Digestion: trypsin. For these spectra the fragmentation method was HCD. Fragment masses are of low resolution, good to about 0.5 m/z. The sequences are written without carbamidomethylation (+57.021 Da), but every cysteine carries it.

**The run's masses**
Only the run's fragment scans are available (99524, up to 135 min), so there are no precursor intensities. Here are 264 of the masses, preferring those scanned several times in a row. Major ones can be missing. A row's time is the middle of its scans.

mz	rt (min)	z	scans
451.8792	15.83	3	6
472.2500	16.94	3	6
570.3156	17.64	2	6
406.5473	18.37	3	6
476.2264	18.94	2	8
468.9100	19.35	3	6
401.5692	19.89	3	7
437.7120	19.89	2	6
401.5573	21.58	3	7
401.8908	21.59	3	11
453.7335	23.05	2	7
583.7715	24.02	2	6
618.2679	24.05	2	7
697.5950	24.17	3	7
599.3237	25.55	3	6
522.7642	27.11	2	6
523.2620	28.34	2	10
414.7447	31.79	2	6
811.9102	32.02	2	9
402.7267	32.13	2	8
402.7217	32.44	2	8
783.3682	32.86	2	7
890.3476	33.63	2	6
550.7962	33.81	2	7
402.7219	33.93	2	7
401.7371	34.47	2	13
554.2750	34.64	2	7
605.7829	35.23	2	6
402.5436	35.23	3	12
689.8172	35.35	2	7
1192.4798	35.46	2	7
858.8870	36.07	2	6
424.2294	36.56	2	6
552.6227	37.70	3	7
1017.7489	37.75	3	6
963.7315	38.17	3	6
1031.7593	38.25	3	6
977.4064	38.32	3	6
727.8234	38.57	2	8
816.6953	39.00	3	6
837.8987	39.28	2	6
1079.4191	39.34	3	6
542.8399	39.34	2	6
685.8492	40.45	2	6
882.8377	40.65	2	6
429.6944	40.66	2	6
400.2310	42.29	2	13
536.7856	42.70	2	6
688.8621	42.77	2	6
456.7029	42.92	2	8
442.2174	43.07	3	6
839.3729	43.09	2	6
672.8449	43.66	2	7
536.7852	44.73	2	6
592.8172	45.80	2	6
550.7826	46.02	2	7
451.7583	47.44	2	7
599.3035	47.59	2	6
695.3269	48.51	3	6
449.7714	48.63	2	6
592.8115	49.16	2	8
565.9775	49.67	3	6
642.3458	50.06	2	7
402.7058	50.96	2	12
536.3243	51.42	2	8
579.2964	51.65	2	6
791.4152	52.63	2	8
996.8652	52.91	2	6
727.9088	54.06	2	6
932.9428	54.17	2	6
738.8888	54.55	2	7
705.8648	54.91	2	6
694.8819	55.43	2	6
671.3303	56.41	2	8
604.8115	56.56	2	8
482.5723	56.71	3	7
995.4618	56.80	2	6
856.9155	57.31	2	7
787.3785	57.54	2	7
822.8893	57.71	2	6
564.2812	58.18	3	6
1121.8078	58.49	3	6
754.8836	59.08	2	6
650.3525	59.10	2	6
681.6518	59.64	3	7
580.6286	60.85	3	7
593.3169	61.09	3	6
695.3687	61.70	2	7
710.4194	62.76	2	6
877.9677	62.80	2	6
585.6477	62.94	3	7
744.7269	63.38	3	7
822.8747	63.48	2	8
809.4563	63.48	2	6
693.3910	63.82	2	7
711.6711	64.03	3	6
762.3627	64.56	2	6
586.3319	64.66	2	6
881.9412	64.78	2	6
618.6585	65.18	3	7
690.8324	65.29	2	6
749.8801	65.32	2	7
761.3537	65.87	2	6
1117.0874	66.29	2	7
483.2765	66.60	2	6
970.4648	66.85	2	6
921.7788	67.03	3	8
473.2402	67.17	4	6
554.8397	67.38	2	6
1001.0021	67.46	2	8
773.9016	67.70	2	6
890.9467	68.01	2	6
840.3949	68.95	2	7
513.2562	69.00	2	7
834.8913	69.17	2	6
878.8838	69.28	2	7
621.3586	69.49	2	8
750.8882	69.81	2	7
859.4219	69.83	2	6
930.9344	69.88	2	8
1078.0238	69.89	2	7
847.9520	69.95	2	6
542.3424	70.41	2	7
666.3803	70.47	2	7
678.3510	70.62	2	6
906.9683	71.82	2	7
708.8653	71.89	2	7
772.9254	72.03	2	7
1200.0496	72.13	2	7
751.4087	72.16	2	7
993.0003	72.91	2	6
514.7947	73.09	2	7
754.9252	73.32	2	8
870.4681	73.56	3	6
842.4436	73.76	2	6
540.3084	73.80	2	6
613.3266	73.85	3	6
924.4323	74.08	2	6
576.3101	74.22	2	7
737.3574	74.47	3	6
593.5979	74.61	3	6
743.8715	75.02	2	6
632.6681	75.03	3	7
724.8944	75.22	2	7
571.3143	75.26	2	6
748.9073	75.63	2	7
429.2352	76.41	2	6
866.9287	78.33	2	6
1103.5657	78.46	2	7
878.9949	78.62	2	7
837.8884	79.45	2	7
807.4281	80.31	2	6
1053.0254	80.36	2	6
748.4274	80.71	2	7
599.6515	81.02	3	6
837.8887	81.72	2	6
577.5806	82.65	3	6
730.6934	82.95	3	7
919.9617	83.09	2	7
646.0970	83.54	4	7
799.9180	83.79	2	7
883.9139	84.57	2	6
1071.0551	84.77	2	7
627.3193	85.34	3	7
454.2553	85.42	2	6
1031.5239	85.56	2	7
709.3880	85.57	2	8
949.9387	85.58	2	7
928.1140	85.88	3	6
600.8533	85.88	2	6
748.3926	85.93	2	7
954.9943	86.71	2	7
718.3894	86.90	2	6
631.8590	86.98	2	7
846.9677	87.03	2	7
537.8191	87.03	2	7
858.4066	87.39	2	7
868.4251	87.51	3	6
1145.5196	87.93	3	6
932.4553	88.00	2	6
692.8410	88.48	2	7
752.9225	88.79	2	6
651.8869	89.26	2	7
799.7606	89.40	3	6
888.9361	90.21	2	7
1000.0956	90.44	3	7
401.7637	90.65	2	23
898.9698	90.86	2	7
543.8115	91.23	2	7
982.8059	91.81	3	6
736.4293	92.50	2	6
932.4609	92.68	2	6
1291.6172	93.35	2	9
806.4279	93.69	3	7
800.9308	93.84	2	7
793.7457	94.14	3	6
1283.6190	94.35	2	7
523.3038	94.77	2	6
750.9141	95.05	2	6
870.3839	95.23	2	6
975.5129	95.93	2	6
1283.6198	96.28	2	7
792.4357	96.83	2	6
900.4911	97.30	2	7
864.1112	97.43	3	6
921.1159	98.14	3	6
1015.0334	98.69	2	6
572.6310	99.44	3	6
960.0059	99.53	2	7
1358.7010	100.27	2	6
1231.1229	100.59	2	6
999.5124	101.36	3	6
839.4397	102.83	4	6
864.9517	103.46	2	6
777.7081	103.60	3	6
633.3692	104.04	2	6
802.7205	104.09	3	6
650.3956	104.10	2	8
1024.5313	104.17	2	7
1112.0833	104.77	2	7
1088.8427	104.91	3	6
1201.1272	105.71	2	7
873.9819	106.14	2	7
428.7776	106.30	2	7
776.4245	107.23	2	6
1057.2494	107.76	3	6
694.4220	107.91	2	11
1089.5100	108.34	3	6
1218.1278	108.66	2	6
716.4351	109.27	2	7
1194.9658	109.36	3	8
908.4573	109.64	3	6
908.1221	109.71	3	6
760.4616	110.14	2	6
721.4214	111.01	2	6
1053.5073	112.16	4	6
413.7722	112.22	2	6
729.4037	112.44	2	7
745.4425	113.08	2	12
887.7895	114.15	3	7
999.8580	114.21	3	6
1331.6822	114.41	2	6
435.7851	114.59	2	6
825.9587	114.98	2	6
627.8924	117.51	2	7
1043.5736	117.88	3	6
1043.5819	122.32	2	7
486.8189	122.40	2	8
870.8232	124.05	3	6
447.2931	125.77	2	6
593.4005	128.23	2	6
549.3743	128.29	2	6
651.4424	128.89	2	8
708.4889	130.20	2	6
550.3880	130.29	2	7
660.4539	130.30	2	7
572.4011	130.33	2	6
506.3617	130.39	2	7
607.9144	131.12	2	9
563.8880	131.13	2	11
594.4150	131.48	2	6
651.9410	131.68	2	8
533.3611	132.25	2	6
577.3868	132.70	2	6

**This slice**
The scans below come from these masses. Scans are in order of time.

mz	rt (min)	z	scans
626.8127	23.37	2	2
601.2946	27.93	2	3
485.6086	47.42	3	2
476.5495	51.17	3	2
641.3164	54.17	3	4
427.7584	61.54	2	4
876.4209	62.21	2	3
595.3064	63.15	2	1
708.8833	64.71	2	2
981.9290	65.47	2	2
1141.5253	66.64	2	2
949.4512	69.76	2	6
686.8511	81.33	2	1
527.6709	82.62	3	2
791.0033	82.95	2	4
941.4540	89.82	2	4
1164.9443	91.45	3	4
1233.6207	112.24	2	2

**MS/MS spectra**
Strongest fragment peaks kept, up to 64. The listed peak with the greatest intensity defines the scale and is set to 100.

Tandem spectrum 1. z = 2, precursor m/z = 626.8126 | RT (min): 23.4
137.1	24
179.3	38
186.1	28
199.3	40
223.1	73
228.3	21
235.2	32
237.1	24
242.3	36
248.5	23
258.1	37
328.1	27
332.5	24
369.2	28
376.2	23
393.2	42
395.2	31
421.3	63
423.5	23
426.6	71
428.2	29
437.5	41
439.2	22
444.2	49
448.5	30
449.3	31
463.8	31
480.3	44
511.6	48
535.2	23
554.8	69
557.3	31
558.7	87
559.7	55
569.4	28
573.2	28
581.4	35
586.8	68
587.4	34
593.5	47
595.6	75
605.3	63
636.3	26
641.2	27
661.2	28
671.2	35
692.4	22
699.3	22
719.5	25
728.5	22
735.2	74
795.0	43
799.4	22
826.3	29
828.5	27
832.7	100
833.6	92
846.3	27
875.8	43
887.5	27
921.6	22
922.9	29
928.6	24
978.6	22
Rank 1: DAAYINVHHGR (90%)
Ion assignments: 258.1 (b3), 369.2 (y3), 421.3 (b4), 569.4 (y10++), 605.3 (y5), 719.5 (y6), 832.7 (y7), 978.6 (y8-NH3)

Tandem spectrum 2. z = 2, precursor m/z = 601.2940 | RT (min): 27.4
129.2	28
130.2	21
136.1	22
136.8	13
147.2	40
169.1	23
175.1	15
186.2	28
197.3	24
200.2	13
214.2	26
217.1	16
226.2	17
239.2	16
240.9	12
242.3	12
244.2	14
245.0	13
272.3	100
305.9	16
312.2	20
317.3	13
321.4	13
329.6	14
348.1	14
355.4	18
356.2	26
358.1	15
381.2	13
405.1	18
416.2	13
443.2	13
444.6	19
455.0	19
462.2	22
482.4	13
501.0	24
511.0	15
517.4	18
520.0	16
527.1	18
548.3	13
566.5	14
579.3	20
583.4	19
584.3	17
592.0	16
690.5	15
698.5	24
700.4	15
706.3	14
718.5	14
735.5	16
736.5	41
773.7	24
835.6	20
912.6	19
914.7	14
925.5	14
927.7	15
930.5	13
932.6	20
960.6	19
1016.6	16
Rank 1: QLSAQTADDPR (55%); alternatively GQNEDQNVGIK (20%); alternatively other (25%)
Another sequence also explains some of the peaks.
Ion assignments for the leading candidate: 175.1 (y1), 214.2 (a2), 242.3 (b2), 272.3 (y2), 312.2 (b3-NH3), 700.4 (b7), 930.5 (b9)

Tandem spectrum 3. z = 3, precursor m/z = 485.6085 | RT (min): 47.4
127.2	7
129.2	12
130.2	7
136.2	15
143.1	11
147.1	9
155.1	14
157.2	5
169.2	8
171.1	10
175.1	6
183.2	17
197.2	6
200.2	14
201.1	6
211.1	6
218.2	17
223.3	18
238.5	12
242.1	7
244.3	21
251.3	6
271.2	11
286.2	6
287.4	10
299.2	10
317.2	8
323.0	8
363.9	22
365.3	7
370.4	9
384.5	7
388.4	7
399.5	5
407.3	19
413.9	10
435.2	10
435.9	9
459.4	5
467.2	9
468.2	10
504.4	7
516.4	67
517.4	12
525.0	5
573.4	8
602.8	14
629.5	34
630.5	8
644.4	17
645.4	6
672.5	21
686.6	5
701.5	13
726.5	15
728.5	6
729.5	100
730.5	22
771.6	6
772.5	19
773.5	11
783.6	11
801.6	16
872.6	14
Rank 1: SYRPPAGPLGAAVAK (99%)
Ion assignments: 129.2 (y1-H2O), 136.2 (imm Y), 147.1 (y1), 218.2 (y2), 223.3 (a2), 251.3 (b2), 317.2 (y3), 363.9 (y8++), 365.3 (b7++), 370.4 (y4-H2O), 388.4 (y4), 407.3 (b3), 413.9 (b8++), 459.4 (y5), 504.4 (b4), 516.4 (y6), 517.4 (y6 iso1), 525.0 (y12++), 573.4 (a5), 629.5 (y7), 630.5 (y7 iso1), 644.4 (a6), 672.5 (b6), 726.5 (y8), 729.5 (b7), 730.5 (b7 iso1), 783.6 (y9)

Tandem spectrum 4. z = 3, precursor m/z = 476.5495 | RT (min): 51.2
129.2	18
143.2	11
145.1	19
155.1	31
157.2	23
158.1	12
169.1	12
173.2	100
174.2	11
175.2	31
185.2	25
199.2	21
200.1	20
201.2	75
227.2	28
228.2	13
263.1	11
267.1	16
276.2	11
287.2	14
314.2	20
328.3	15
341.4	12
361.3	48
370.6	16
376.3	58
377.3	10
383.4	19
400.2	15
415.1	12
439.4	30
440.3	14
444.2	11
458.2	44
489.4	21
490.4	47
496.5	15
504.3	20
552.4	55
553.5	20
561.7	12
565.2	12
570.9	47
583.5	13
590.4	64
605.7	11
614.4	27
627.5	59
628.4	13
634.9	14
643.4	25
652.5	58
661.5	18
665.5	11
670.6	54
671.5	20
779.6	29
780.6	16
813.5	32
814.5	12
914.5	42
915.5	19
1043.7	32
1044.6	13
Rank 1: AESPETWHEWR (99%)
Ion assignments: 157.2 (y1-H2O), 173.2 (a2), 175.2 (y1), 201.2 (b2), 314.2 (y4++), 361.3 (y2), 490.4 (y3), 570.9 (y8++), 614.4 (y9++), 627.5 (y4), 628.4 (y4 iso1), 813.5 (y5), 814.5 (y5 iso1), 914.5 (y6), 915.5 (y6 iso1), 1043.7 (y7), 1044.6 (y7 iso1)

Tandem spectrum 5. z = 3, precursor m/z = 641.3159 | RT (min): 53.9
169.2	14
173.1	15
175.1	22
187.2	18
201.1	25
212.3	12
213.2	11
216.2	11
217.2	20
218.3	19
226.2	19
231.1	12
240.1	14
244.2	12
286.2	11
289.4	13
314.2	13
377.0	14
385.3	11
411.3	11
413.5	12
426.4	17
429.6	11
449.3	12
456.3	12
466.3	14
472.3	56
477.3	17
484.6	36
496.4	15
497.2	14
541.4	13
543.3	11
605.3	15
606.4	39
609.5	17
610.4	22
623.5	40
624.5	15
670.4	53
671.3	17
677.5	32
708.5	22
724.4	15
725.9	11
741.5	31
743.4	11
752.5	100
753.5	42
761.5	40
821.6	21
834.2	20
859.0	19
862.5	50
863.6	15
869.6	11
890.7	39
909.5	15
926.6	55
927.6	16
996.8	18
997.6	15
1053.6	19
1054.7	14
Rank 1: AAIERPNPFGQAGM[+15.9949]QYR (99%)
Ion assignments: 175.1 (y1), 377.0 (b7++), 385.3 (b4), 449.3 (y3-NH3), 466.3 (y3), 541.4 (b5), 670.4 (y5), 671.3 (y5 iso1), 724.4 (y6-NH3 or a7), 741.5 (y6), 752.5 (b7), 753.5 (b7 iso1), 834.2 (y14++), 869.6 (y7), 890.7 (y15++), 996.8 (b9), 1053.6 (b10), 1054.7 (b10 iso1)

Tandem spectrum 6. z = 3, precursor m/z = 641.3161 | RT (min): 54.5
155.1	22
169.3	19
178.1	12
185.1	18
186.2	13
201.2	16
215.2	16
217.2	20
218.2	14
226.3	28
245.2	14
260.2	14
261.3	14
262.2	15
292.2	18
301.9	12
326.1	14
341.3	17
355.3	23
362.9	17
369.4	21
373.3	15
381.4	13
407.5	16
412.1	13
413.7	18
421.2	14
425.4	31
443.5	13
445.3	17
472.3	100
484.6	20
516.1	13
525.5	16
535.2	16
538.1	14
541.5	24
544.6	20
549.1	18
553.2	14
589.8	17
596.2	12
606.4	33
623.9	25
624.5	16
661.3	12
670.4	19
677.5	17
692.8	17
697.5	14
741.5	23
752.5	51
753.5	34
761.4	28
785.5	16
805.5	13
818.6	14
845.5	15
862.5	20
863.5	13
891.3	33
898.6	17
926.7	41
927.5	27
The same precursor as scan 5. Shared peaks include that scan's b5, b7, y5 and y6.
Rank 1: AAIERPNPFGQAGM[+15.9949]QYR (90%)
Ion assignments: 425.4 (b8++), 541.5 (b5), 670.4 (y5), 741.5 (y6), 752.5 (b7)

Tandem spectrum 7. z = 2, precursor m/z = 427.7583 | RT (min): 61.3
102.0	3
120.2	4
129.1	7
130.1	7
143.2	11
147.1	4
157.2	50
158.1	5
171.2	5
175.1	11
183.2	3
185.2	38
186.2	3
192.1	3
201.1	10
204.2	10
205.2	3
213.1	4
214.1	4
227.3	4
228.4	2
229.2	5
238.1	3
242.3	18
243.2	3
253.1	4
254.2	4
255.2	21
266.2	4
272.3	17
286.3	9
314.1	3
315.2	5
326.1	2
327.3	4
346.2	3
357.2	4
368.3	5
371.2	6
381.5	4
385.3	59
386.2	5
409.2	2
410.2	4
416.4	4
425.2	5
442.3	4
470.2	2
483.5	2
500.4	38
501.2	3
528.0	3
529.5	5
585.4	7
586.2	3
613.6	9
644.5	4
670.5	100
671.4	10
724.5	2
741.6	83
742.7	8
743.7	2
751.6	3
Rank 1: IAGIDLPR (99%)
Ion assignments: 157.2 (a2), 175.1 (y1), 185.2 (b2), 242.3 (b3), 255.2 (y2-NH3), 272.3 (y2), 368.3 (y3-NH3), 385.3 (y3), 386.2 (y3 iso1), 442.3 (a5), 500.4 (y4), 501.2 (y4 iso1), 613.6 (y5), 670.5 (y6), 671.4 (y6 iso1), 724.5 (y7-NH3), 741.6 (y7), 742.7 (y7 iso1)

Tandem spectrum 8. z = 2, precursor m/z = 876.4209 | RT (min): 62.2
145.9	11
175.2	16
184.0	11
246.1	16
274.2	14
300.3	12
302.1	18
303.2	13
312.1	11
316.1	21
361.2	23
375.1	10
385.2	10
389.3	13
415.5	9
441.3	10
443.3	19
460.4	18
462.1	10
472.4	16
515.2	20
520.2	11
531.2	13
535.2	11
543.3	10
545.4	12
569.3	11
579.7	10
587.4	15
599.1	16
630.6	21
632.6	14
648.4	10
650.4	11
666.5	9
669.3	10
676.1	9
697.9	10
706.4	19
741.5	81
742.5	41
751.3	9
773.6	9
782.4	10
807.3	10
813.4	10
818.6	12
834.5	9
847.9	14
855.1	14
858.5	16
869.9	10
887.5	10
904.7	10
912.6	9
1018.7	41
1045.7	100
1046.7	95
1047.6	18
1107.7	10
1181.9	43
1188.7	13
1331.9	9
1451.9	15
Rank 1: GAN[+0.9840]GGGGVYNYPALAGNAK (90%)
Ion assignments: 389.3 (y4), 443.3 (y5-NH3), 460.4 (y5), 472.4 (b7), 543.3 (a8), 697.9 (y14++), 706.4 (a9), 741.5 (y8), 742.5 (y8 iso1), 887.5 (y9-NH3), 904.7 (y9), 1018.7 (y10), 1181.9 (y11), 1451.9 (y15)

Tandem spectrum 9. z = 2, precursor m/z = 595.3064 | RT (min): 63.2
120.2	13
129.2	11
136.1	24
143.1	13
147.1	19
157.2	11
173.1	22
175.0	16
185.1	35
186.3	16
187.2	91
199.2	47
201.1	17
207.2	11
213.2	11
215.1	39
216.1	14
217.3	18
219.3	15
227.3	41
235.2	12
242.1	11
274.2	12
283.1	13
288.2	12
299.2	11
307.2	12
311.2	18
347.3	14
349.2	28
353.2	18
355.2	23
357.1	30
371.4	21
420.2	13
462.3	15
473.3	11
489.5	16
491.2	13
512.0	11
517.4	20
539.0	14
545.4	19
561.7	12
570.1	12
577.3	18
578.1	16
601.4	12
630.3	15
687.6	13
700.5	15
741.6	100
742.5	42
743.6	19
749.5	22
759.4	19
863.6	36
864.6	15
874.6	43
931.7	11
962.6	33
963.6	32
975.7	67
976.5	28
Rank 1: TLTDELNEVR (99%)
Ion assignments: 157.2 (y1-H2O), 187.2 (a2), 215.1 (b2), 274.2 (y2), 288.2 (a3), 517.4 (y4), 630.3 (y5), 759.4 (y6), 874.6 (y7), 975.7 (y8), 976.5 (y8 iso1)

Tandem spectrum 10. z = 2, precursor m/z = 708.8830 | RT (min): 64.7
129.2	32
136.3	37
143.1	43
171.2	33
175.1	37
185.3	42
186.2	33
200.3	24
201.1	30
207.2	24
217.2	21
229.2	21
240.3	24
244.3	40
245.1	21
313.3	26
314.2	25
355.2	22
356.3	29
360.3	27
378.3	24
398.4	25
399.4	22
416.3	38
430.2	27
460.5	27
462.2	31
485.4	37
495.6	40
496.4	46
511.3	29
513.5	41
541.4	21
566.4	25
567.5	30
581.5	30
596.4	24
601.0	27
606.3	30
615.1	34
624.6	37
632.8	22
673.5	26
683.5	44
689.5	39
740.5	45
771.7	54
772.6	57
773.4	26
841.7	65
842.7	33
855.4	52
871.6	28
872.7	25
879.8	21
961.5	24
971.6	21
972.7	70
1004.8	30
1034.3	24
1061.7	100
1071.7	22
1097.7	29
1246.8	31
Rank 1: AVGQGYTGGLGPLAR (99%)
Ion assignments: 136.3 (imm Y), 143.1 (a2), 171.2 (b2), 175.1 (y1), 200.3 (a3), 229.2 (y2-NH3), 356.3 (b4), 513.5 (y5), 673.5 (y14++), 683.5 (y7), 740.5 (y8), 841.7 (y9), 842.7 (y9 iso1), 961.5 (b11), 1061.7 (y11), 1246.8 (y13)

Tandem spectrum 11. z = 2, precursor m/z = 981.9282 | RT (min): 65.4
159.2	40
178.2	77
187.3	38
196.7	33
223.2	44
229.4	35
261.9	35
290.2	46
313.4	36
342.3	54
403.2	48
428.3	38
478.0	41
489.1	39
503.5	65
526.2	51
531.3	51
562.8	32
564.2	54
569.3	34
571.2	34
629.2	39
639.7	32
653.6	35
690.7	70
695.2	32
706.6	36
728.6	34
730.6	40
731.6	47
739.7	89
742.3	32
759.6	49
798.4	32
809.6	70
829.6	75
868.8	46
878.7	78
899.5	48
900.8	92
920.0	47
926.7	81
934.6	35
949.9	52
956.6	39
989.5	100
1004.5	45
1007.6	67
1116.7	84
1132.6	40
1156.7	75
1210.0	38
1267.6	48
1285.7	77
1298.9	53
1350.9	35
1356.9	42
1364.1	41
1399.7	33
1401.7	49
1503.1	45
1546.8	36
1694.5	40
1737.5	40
Rank 1: SVTEM[+15.9949]NEEAFASAANGYR (90%)
Ion assignments: 159.2 (a2), 187.3 (b2), 564.2 (b5), 809.6 (y8), 956.6 (y9), 1007.6 (b9), 1156.7 (y11), 1285.7 (y12), 1399.7 (y13), 1546.8 (y14)

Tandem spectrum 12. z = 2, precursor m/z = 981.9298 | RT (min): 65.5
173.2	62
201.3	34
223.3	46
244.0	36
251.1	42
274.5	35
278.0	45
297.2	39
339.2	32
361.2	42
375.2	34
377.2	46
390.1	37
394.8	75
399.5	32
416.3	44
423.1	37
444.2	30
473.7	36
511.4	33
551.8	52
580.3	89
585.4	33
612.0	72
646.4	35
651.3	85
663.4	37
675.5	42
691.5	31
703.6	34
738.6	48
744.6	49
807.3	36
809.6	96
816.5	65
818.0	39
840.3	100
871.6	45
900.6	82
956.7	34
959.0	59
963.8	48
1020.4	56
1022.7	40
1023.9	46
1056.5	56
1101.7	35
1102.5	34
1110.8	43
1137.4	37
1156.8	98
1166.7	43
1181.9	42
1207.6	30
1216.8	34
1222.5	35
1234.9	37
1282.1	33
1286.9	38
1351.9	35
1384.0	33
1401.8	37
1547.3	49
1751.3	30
Same precursor as scan 11 and at about the same time. Shared peaks include that scan's y8, y9 and y11.
Rank 1: SVTEM[+15.9949]NEEAFASAANGYR (90%)
Ion assignments: 580.3 (y5), 651.3 (y6), 738.6 (y7), 807.3 (b7), 809.6 (y8), 956.7 (y9), 1156.8 (y11), 1207.6 (b11-H2O)

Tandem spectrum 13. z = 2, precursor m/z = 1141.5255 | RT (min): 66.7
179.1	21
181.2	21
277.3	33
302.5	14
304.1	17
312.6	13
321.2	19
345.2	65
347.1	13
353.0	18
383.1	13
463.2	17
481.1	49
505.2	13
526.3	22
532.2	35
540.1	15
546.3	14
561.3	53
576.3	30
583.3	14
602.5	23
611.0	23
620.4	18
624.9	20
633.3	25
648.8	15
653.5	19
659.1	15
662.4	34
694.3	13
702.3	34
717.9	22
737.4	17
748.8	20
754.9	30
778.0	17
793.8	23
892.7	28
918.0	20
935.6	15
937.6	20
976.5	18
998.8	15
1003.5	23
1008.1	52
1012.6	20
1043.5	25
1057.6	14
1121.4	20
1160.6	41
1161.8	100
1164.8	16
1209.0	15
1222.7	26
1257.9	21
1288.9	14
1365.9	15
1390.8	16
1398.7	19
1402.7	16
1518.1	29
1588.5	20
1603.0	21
Rank 1: VIEGFM[+15.9949]AQGGDPQSADTALSDR isolated at M+1 (75%); alternatively other (25%)
Ion assignments: 546.3 (b5), 561.3 (y5), 662.4 (y6), 935.6 (y9), 1121.4 (b11), 1160.6 (y11)

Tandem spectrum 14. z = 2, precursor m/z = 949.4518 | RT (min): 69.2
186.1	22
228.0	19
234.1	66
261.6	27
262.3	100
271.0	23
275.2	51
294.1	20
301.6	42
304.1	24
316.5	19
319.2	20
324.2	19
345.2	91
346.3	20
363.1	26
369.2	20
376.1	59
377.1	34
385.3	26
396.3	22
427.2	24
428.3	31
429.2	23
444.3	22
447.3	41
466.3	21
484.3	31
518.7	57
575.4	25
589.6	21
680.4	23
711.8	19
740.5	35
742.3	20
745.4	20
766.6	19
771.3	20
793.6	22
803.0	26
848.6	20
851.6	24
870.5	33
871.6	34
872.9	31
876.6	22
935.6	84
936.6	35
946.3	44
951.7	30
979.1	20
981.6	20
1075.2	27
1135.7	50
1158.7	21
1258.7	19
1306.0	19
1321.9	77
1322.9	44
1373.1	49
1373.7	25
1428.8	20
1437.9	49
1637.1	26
Rank 1: NFTVDGETVGNM[+15.9949]VAATAGK (99%)
Ion assignments: 186.1 (y2-H2O), 234.1 (a2), 262.3 (b2), 275.2 (y3), 345.2 (b3-H2O), 363.1 (b3), 376.1 (y4), 444.3 (b4-H2O), 447.3 (y5), 745.4 (b7-H2O), 935.6 (y10), 936.6 (y10 iso1), 1135.7 (y12), 1321.9 (y14), 1322.9 (y14 iso1), 1637.1 (y17)

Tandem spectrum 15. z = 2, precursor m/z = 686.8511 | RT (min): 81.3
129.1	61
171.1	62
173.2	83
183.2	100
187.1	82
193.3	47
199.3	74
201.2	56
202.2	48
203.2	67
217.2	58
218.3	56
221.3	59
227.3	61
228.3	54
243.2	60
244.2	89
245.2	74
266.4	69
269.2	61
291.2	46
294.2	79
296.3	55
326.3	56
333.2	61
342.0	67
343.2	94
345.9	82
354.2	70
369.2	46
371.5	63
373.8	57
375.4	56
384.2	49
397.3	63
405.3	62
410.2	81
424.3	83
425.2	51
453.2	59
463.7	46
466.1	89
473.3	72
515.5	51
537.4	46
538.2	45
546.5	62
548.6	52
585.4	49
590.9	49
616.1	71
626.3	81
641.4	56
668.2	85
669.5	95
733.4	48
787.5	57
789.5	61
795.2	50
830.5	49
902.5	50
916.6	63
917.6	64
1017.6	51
Rank 1: ENLNLIDEVEGK (90%)
Ion assignments: 129.1 (y1-H2O), 244.2 (b2), 333.2 (y3), 453.2 (b4-H2O), 789.5 (y7), 902.5 (y8)

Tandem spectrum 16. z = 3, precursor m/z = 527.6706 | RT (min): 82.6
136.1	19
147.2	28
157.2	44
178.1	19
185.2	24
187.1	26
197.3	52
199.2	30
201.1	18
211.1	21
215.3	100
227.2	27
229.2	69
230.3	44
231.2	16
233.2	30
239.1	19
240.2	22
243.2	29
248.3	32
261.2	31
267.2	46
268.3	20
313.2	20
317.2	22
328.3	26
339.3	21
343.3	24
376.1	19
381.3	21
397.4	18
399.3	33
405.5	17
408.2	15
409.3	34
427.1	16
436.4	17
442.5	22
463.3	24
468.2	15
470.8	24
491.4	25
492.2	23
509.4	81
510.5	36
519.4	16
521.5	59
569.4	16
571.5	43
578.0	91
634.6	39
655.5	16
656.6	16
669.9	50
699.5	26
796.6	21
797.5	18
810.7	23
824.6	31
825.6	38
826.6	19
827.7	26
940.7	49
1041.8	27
Rank 1: ELALITLQKPIITK (99%)
Ion assignments: 147.2 (y1), 215.3 (a2), 243.2 (b2), 248.3 (y2), 405.5 (y7-H2O++), 409.3 (b4-H2O), 470.8 (y8++), 521.5 (y9++), 571.5 (y5), 578.0 (y10++), 634.6 (y11++), 669.9 (y12++), 699.5 (y6), 827.7 (y7), 940.7 (y8), 1041.8 (y9)

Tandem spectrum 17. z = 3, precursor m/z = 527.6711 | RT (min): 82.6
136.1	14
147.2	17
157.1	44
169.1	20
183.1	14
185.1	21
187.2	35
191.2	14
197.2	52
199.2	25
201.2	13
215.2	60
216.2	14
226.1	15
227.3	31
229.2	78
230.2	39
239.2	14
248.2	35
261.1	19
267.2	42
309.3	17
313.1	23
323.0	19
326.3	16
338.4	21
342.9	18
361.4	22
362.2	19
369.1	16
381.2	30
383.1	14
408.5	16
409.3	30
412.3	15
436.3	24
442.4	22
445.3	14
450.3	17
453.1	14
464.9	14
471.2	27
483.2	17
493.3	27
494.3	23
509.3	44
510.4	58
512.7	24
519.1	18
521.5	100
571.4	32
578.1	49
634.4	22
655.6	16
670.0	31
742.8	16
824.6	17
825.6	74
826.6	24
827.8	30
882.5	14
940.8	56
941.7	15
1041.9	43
The same precursor as scan 16 and at about the same time. The peaks in common include scan 16's y7, y8, y8++, y9, y9++, y10++, y11++ and y12++.
Rank 1: ELALITLQKPIITK (99%)
Ion assignments: 147.2 (y1), 215.2 (a2), 248.2 (y2), 361.4 (y3), 409.3 (b4-H2O), 471.2 (y8++), 521.5 (y9++), 571.4 (y5), 578.1 (y10++), 634.4 (y11++), 670.0 (y12++), 827.8 (y7), 882.5 (b8), 940.8 (y8), 941.7 (y8 iso1), 1041.9 (y9)

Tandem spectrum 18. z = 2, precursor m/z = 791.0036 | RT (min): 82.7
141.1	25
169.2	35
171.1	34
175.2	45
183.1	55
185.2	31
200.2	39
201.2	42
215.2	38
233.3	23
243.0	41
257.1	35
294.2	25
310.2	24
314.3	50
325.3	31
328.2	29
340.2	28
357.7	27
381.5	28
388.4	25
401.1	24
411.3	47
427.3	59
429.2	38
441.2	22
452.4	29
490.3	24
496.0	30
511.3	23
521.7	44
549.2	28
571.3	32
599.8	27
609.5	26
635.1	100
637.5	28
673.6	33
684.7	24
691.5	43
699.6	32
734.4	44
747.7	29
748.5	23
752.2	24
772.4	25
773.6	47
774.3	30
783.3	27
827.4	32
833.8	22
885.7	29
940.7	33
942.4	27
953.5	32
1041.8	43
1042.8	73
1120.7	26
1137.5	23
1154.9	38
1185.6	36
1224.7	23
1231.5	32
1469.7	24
The same neutral mass as scan 17, in a different charge state and at about the same time. Recurring here: that scan's y5, y8, y9 and y9++.
Rank 1: ELALITLQKPIITK (95%)
Ion assignments: 215.2 (a2), 314.3 (b3), 427.3 (b4), 521.7 (y9++), 571.3 (y5), 699.6 (y6), 940.7 (y8), 1041.8 (y9), 1154.9 (y10)

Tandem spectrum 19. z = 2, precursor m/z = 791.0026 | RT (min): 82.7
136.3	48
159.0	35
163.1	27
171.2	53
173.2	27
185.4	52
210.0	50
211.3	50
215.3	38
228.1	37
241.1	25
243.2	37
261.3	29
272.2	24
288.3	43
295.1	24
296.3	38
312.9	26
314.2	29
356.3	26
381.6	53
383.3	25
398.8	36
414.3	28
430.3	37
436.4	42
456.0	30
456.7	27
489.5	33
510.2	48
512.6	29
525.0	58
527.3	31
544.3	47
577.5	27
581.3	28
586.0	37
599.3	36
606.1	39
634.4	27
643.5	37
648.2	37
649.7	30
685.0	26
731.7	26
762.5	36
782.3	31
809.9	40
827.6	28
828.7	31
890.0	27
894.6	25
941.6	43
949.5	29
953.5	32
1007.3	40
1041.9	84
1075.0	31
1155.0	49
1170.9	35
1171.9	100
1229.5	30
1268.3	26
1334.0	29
The same neutral mass as scan 16, in a different charge state and at about the same time. Shared peaks include that scan's b2, y7, y9 and y11++.
Rank 1: ELALITLQKPIITK (90%)
Ion assignments: 215.3 (a2), 243.2 (b2), 314.2 (b3), 414.3 (y7++), 634.4 (y11++), 782.3 (parent-H2O++), 827.6 (y7), 1041.9 (y9), 1155.0 (y10), 1334.0 (b12)

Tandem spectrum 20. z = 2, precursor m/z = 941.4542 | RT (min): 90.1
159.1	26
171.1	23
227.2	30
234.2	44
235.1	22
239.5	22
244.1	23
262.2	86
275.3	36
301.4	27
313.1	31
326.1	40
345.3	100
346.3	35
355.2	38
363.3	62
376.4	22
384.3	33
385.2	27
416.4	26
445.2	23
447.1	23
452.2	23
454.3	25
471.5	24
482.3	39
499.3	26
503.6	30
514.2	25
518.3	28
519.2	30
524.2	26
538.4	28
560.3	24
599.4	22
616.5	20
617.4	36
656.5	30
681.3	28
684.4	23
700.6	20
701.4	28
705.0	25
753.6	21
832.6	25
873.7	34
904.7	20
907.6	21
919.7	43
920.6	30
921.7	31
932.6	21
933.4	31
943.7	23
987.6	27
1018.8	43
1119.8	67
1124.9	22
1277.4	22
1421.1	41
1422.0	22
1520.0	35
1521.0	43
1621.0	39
Relative to scan 14, this peptide measures about 16.00 Da lighter. Shared peaks include scan 14's b2, b3, y3 and y4. Moved by the same mass: that scan's y10 to 919.7, y12 to 1119.8, y17 to 1621.0.
Rank 1: NFTVDGETVGNMVAATAGK (99%)
Ion assignments: 234.2 (a2), 244.1 (b2-H2O), 262.2 (b2), 275.3 (y3), 345.3 (b3-H2O), 363.3 (b3), 376.4 (y4), 518.3 (y6), 560.3 (b5-NH3), 616.5 (b6-H2O), 617.4 (y7), 919.7 (y10), 920.6 (y10 iso1), 932.6 (parent-H2O++), 933.4 (parent-NH3++), 1018.8 (y11), 1119.8 (y12), 1421.1 (y15), 1422.0 (y15 iso1), 1520.0 (y16), 1621.0 (y17)

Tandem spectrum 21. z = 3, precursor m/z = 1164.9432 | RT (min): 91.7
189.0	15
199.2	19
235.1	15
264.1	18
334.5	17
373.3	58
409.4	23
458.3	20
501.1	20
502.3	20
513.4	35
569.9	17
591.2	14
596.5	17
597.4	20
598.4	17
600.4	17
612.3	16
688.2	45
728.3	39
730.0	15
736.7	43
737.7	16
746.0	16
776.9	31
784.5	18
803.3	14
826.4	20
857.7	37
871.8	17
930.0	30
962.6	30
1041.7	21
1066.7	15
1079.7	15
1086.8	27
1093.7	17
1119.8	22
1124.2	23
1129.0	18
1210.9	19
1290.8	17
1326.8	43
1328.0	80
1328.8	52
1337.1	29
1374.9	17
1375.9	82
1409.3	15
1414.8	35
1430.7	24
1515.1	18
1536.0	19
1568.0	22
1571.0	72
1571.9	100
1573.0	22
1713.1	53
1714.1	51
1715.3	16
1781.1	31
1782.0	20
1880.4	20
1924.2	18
Rank 1: VFNAAGQM[+15.9949]THLSTPVPLPTTSPTSLNLTVQPTR (90%)
Ion assignments: 373.3 (y3), 600.4 (y5), 688.2 (b13++), 736.7 (b14++), 1041.7 (y9), 1210.9 (y23++), 1326.8 (y12), 1374.9 (b13), 1515.1 (y14), 1571.0 (b15), 1713.1 (y16), 1714.1 (y16 iso1), 1781.1 (b17), 1782.0 (b17 iso1)

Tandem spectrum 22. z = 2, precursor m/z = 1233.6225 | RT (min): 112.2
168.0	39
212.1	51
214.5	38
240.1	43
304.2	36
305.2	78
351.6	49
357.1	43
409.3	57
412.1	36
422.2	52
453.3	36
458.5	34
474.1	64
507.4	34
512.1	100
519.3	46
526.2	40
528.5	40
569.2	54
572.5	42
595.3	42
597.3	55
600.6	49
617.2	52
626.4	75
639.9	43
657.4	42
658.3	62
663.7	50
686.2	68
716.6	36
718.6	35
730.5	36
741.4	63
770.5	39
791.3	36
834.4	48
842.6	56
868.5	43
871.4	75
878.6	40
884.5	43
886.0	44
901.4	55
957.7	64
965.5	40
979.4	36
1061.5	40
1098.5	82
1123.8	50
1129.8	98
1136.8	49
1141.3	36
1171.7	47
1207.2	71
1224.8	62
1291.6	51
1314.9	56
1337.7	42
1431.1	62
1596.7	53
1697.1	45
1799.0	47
Rank 1: VQVSAYQLGDYLTADIEPLDAGK (90%)
Ion assignments: 600.6 (y6), 842.6 (y8), 957.7 (y9), 1061.5 (b10), 1129.8 (y11), 1337.7 (b12)

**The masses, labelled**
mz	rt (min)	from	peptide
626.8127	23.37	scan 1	DAAYINVHHGR
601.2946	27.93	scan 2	QLSAQTADDPR (uncertain)
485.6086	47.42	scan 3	SYRPPAGPLGAAVAK
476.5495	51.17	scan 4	AESPETWHEWR
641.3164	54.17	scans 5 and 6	AAIERPNPFGQAGM[+15.9949]QYR
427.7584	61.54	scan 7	IAGIDLPR
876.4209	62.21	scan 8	GAN[+0.9840]GGGGVYNYPALAGNAK
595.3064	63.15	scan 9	TLTDELNEVR
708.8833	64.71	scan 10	AVGQGYTGGLGPLAR
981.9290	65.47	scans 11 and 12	SVTEM[+15.9949]NEEAFASAANGYR
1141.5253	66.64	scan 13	VIEGFM[+15.9949]AQGGDPQSADTALSDR isolated at M+1 (uncertain)
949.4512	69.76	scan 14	NFTVDGETVGNM[+15.9949]VAATAGK
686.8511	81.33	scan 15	ENLNLIDEVEGK
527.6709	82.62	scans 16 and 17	ELALITLQKPIITK
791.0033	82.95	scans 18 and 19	ELALITLQKPIITK
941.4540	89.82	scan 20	NFTVDGETVGNMVAATAGK
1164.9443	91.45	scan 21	VFNAAGQM[+15.9949]THLSTPVPLPTTSPTSLNLTVQPTR
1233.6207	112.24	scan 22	VQVSAYQLGDYLTADIEPLDAGK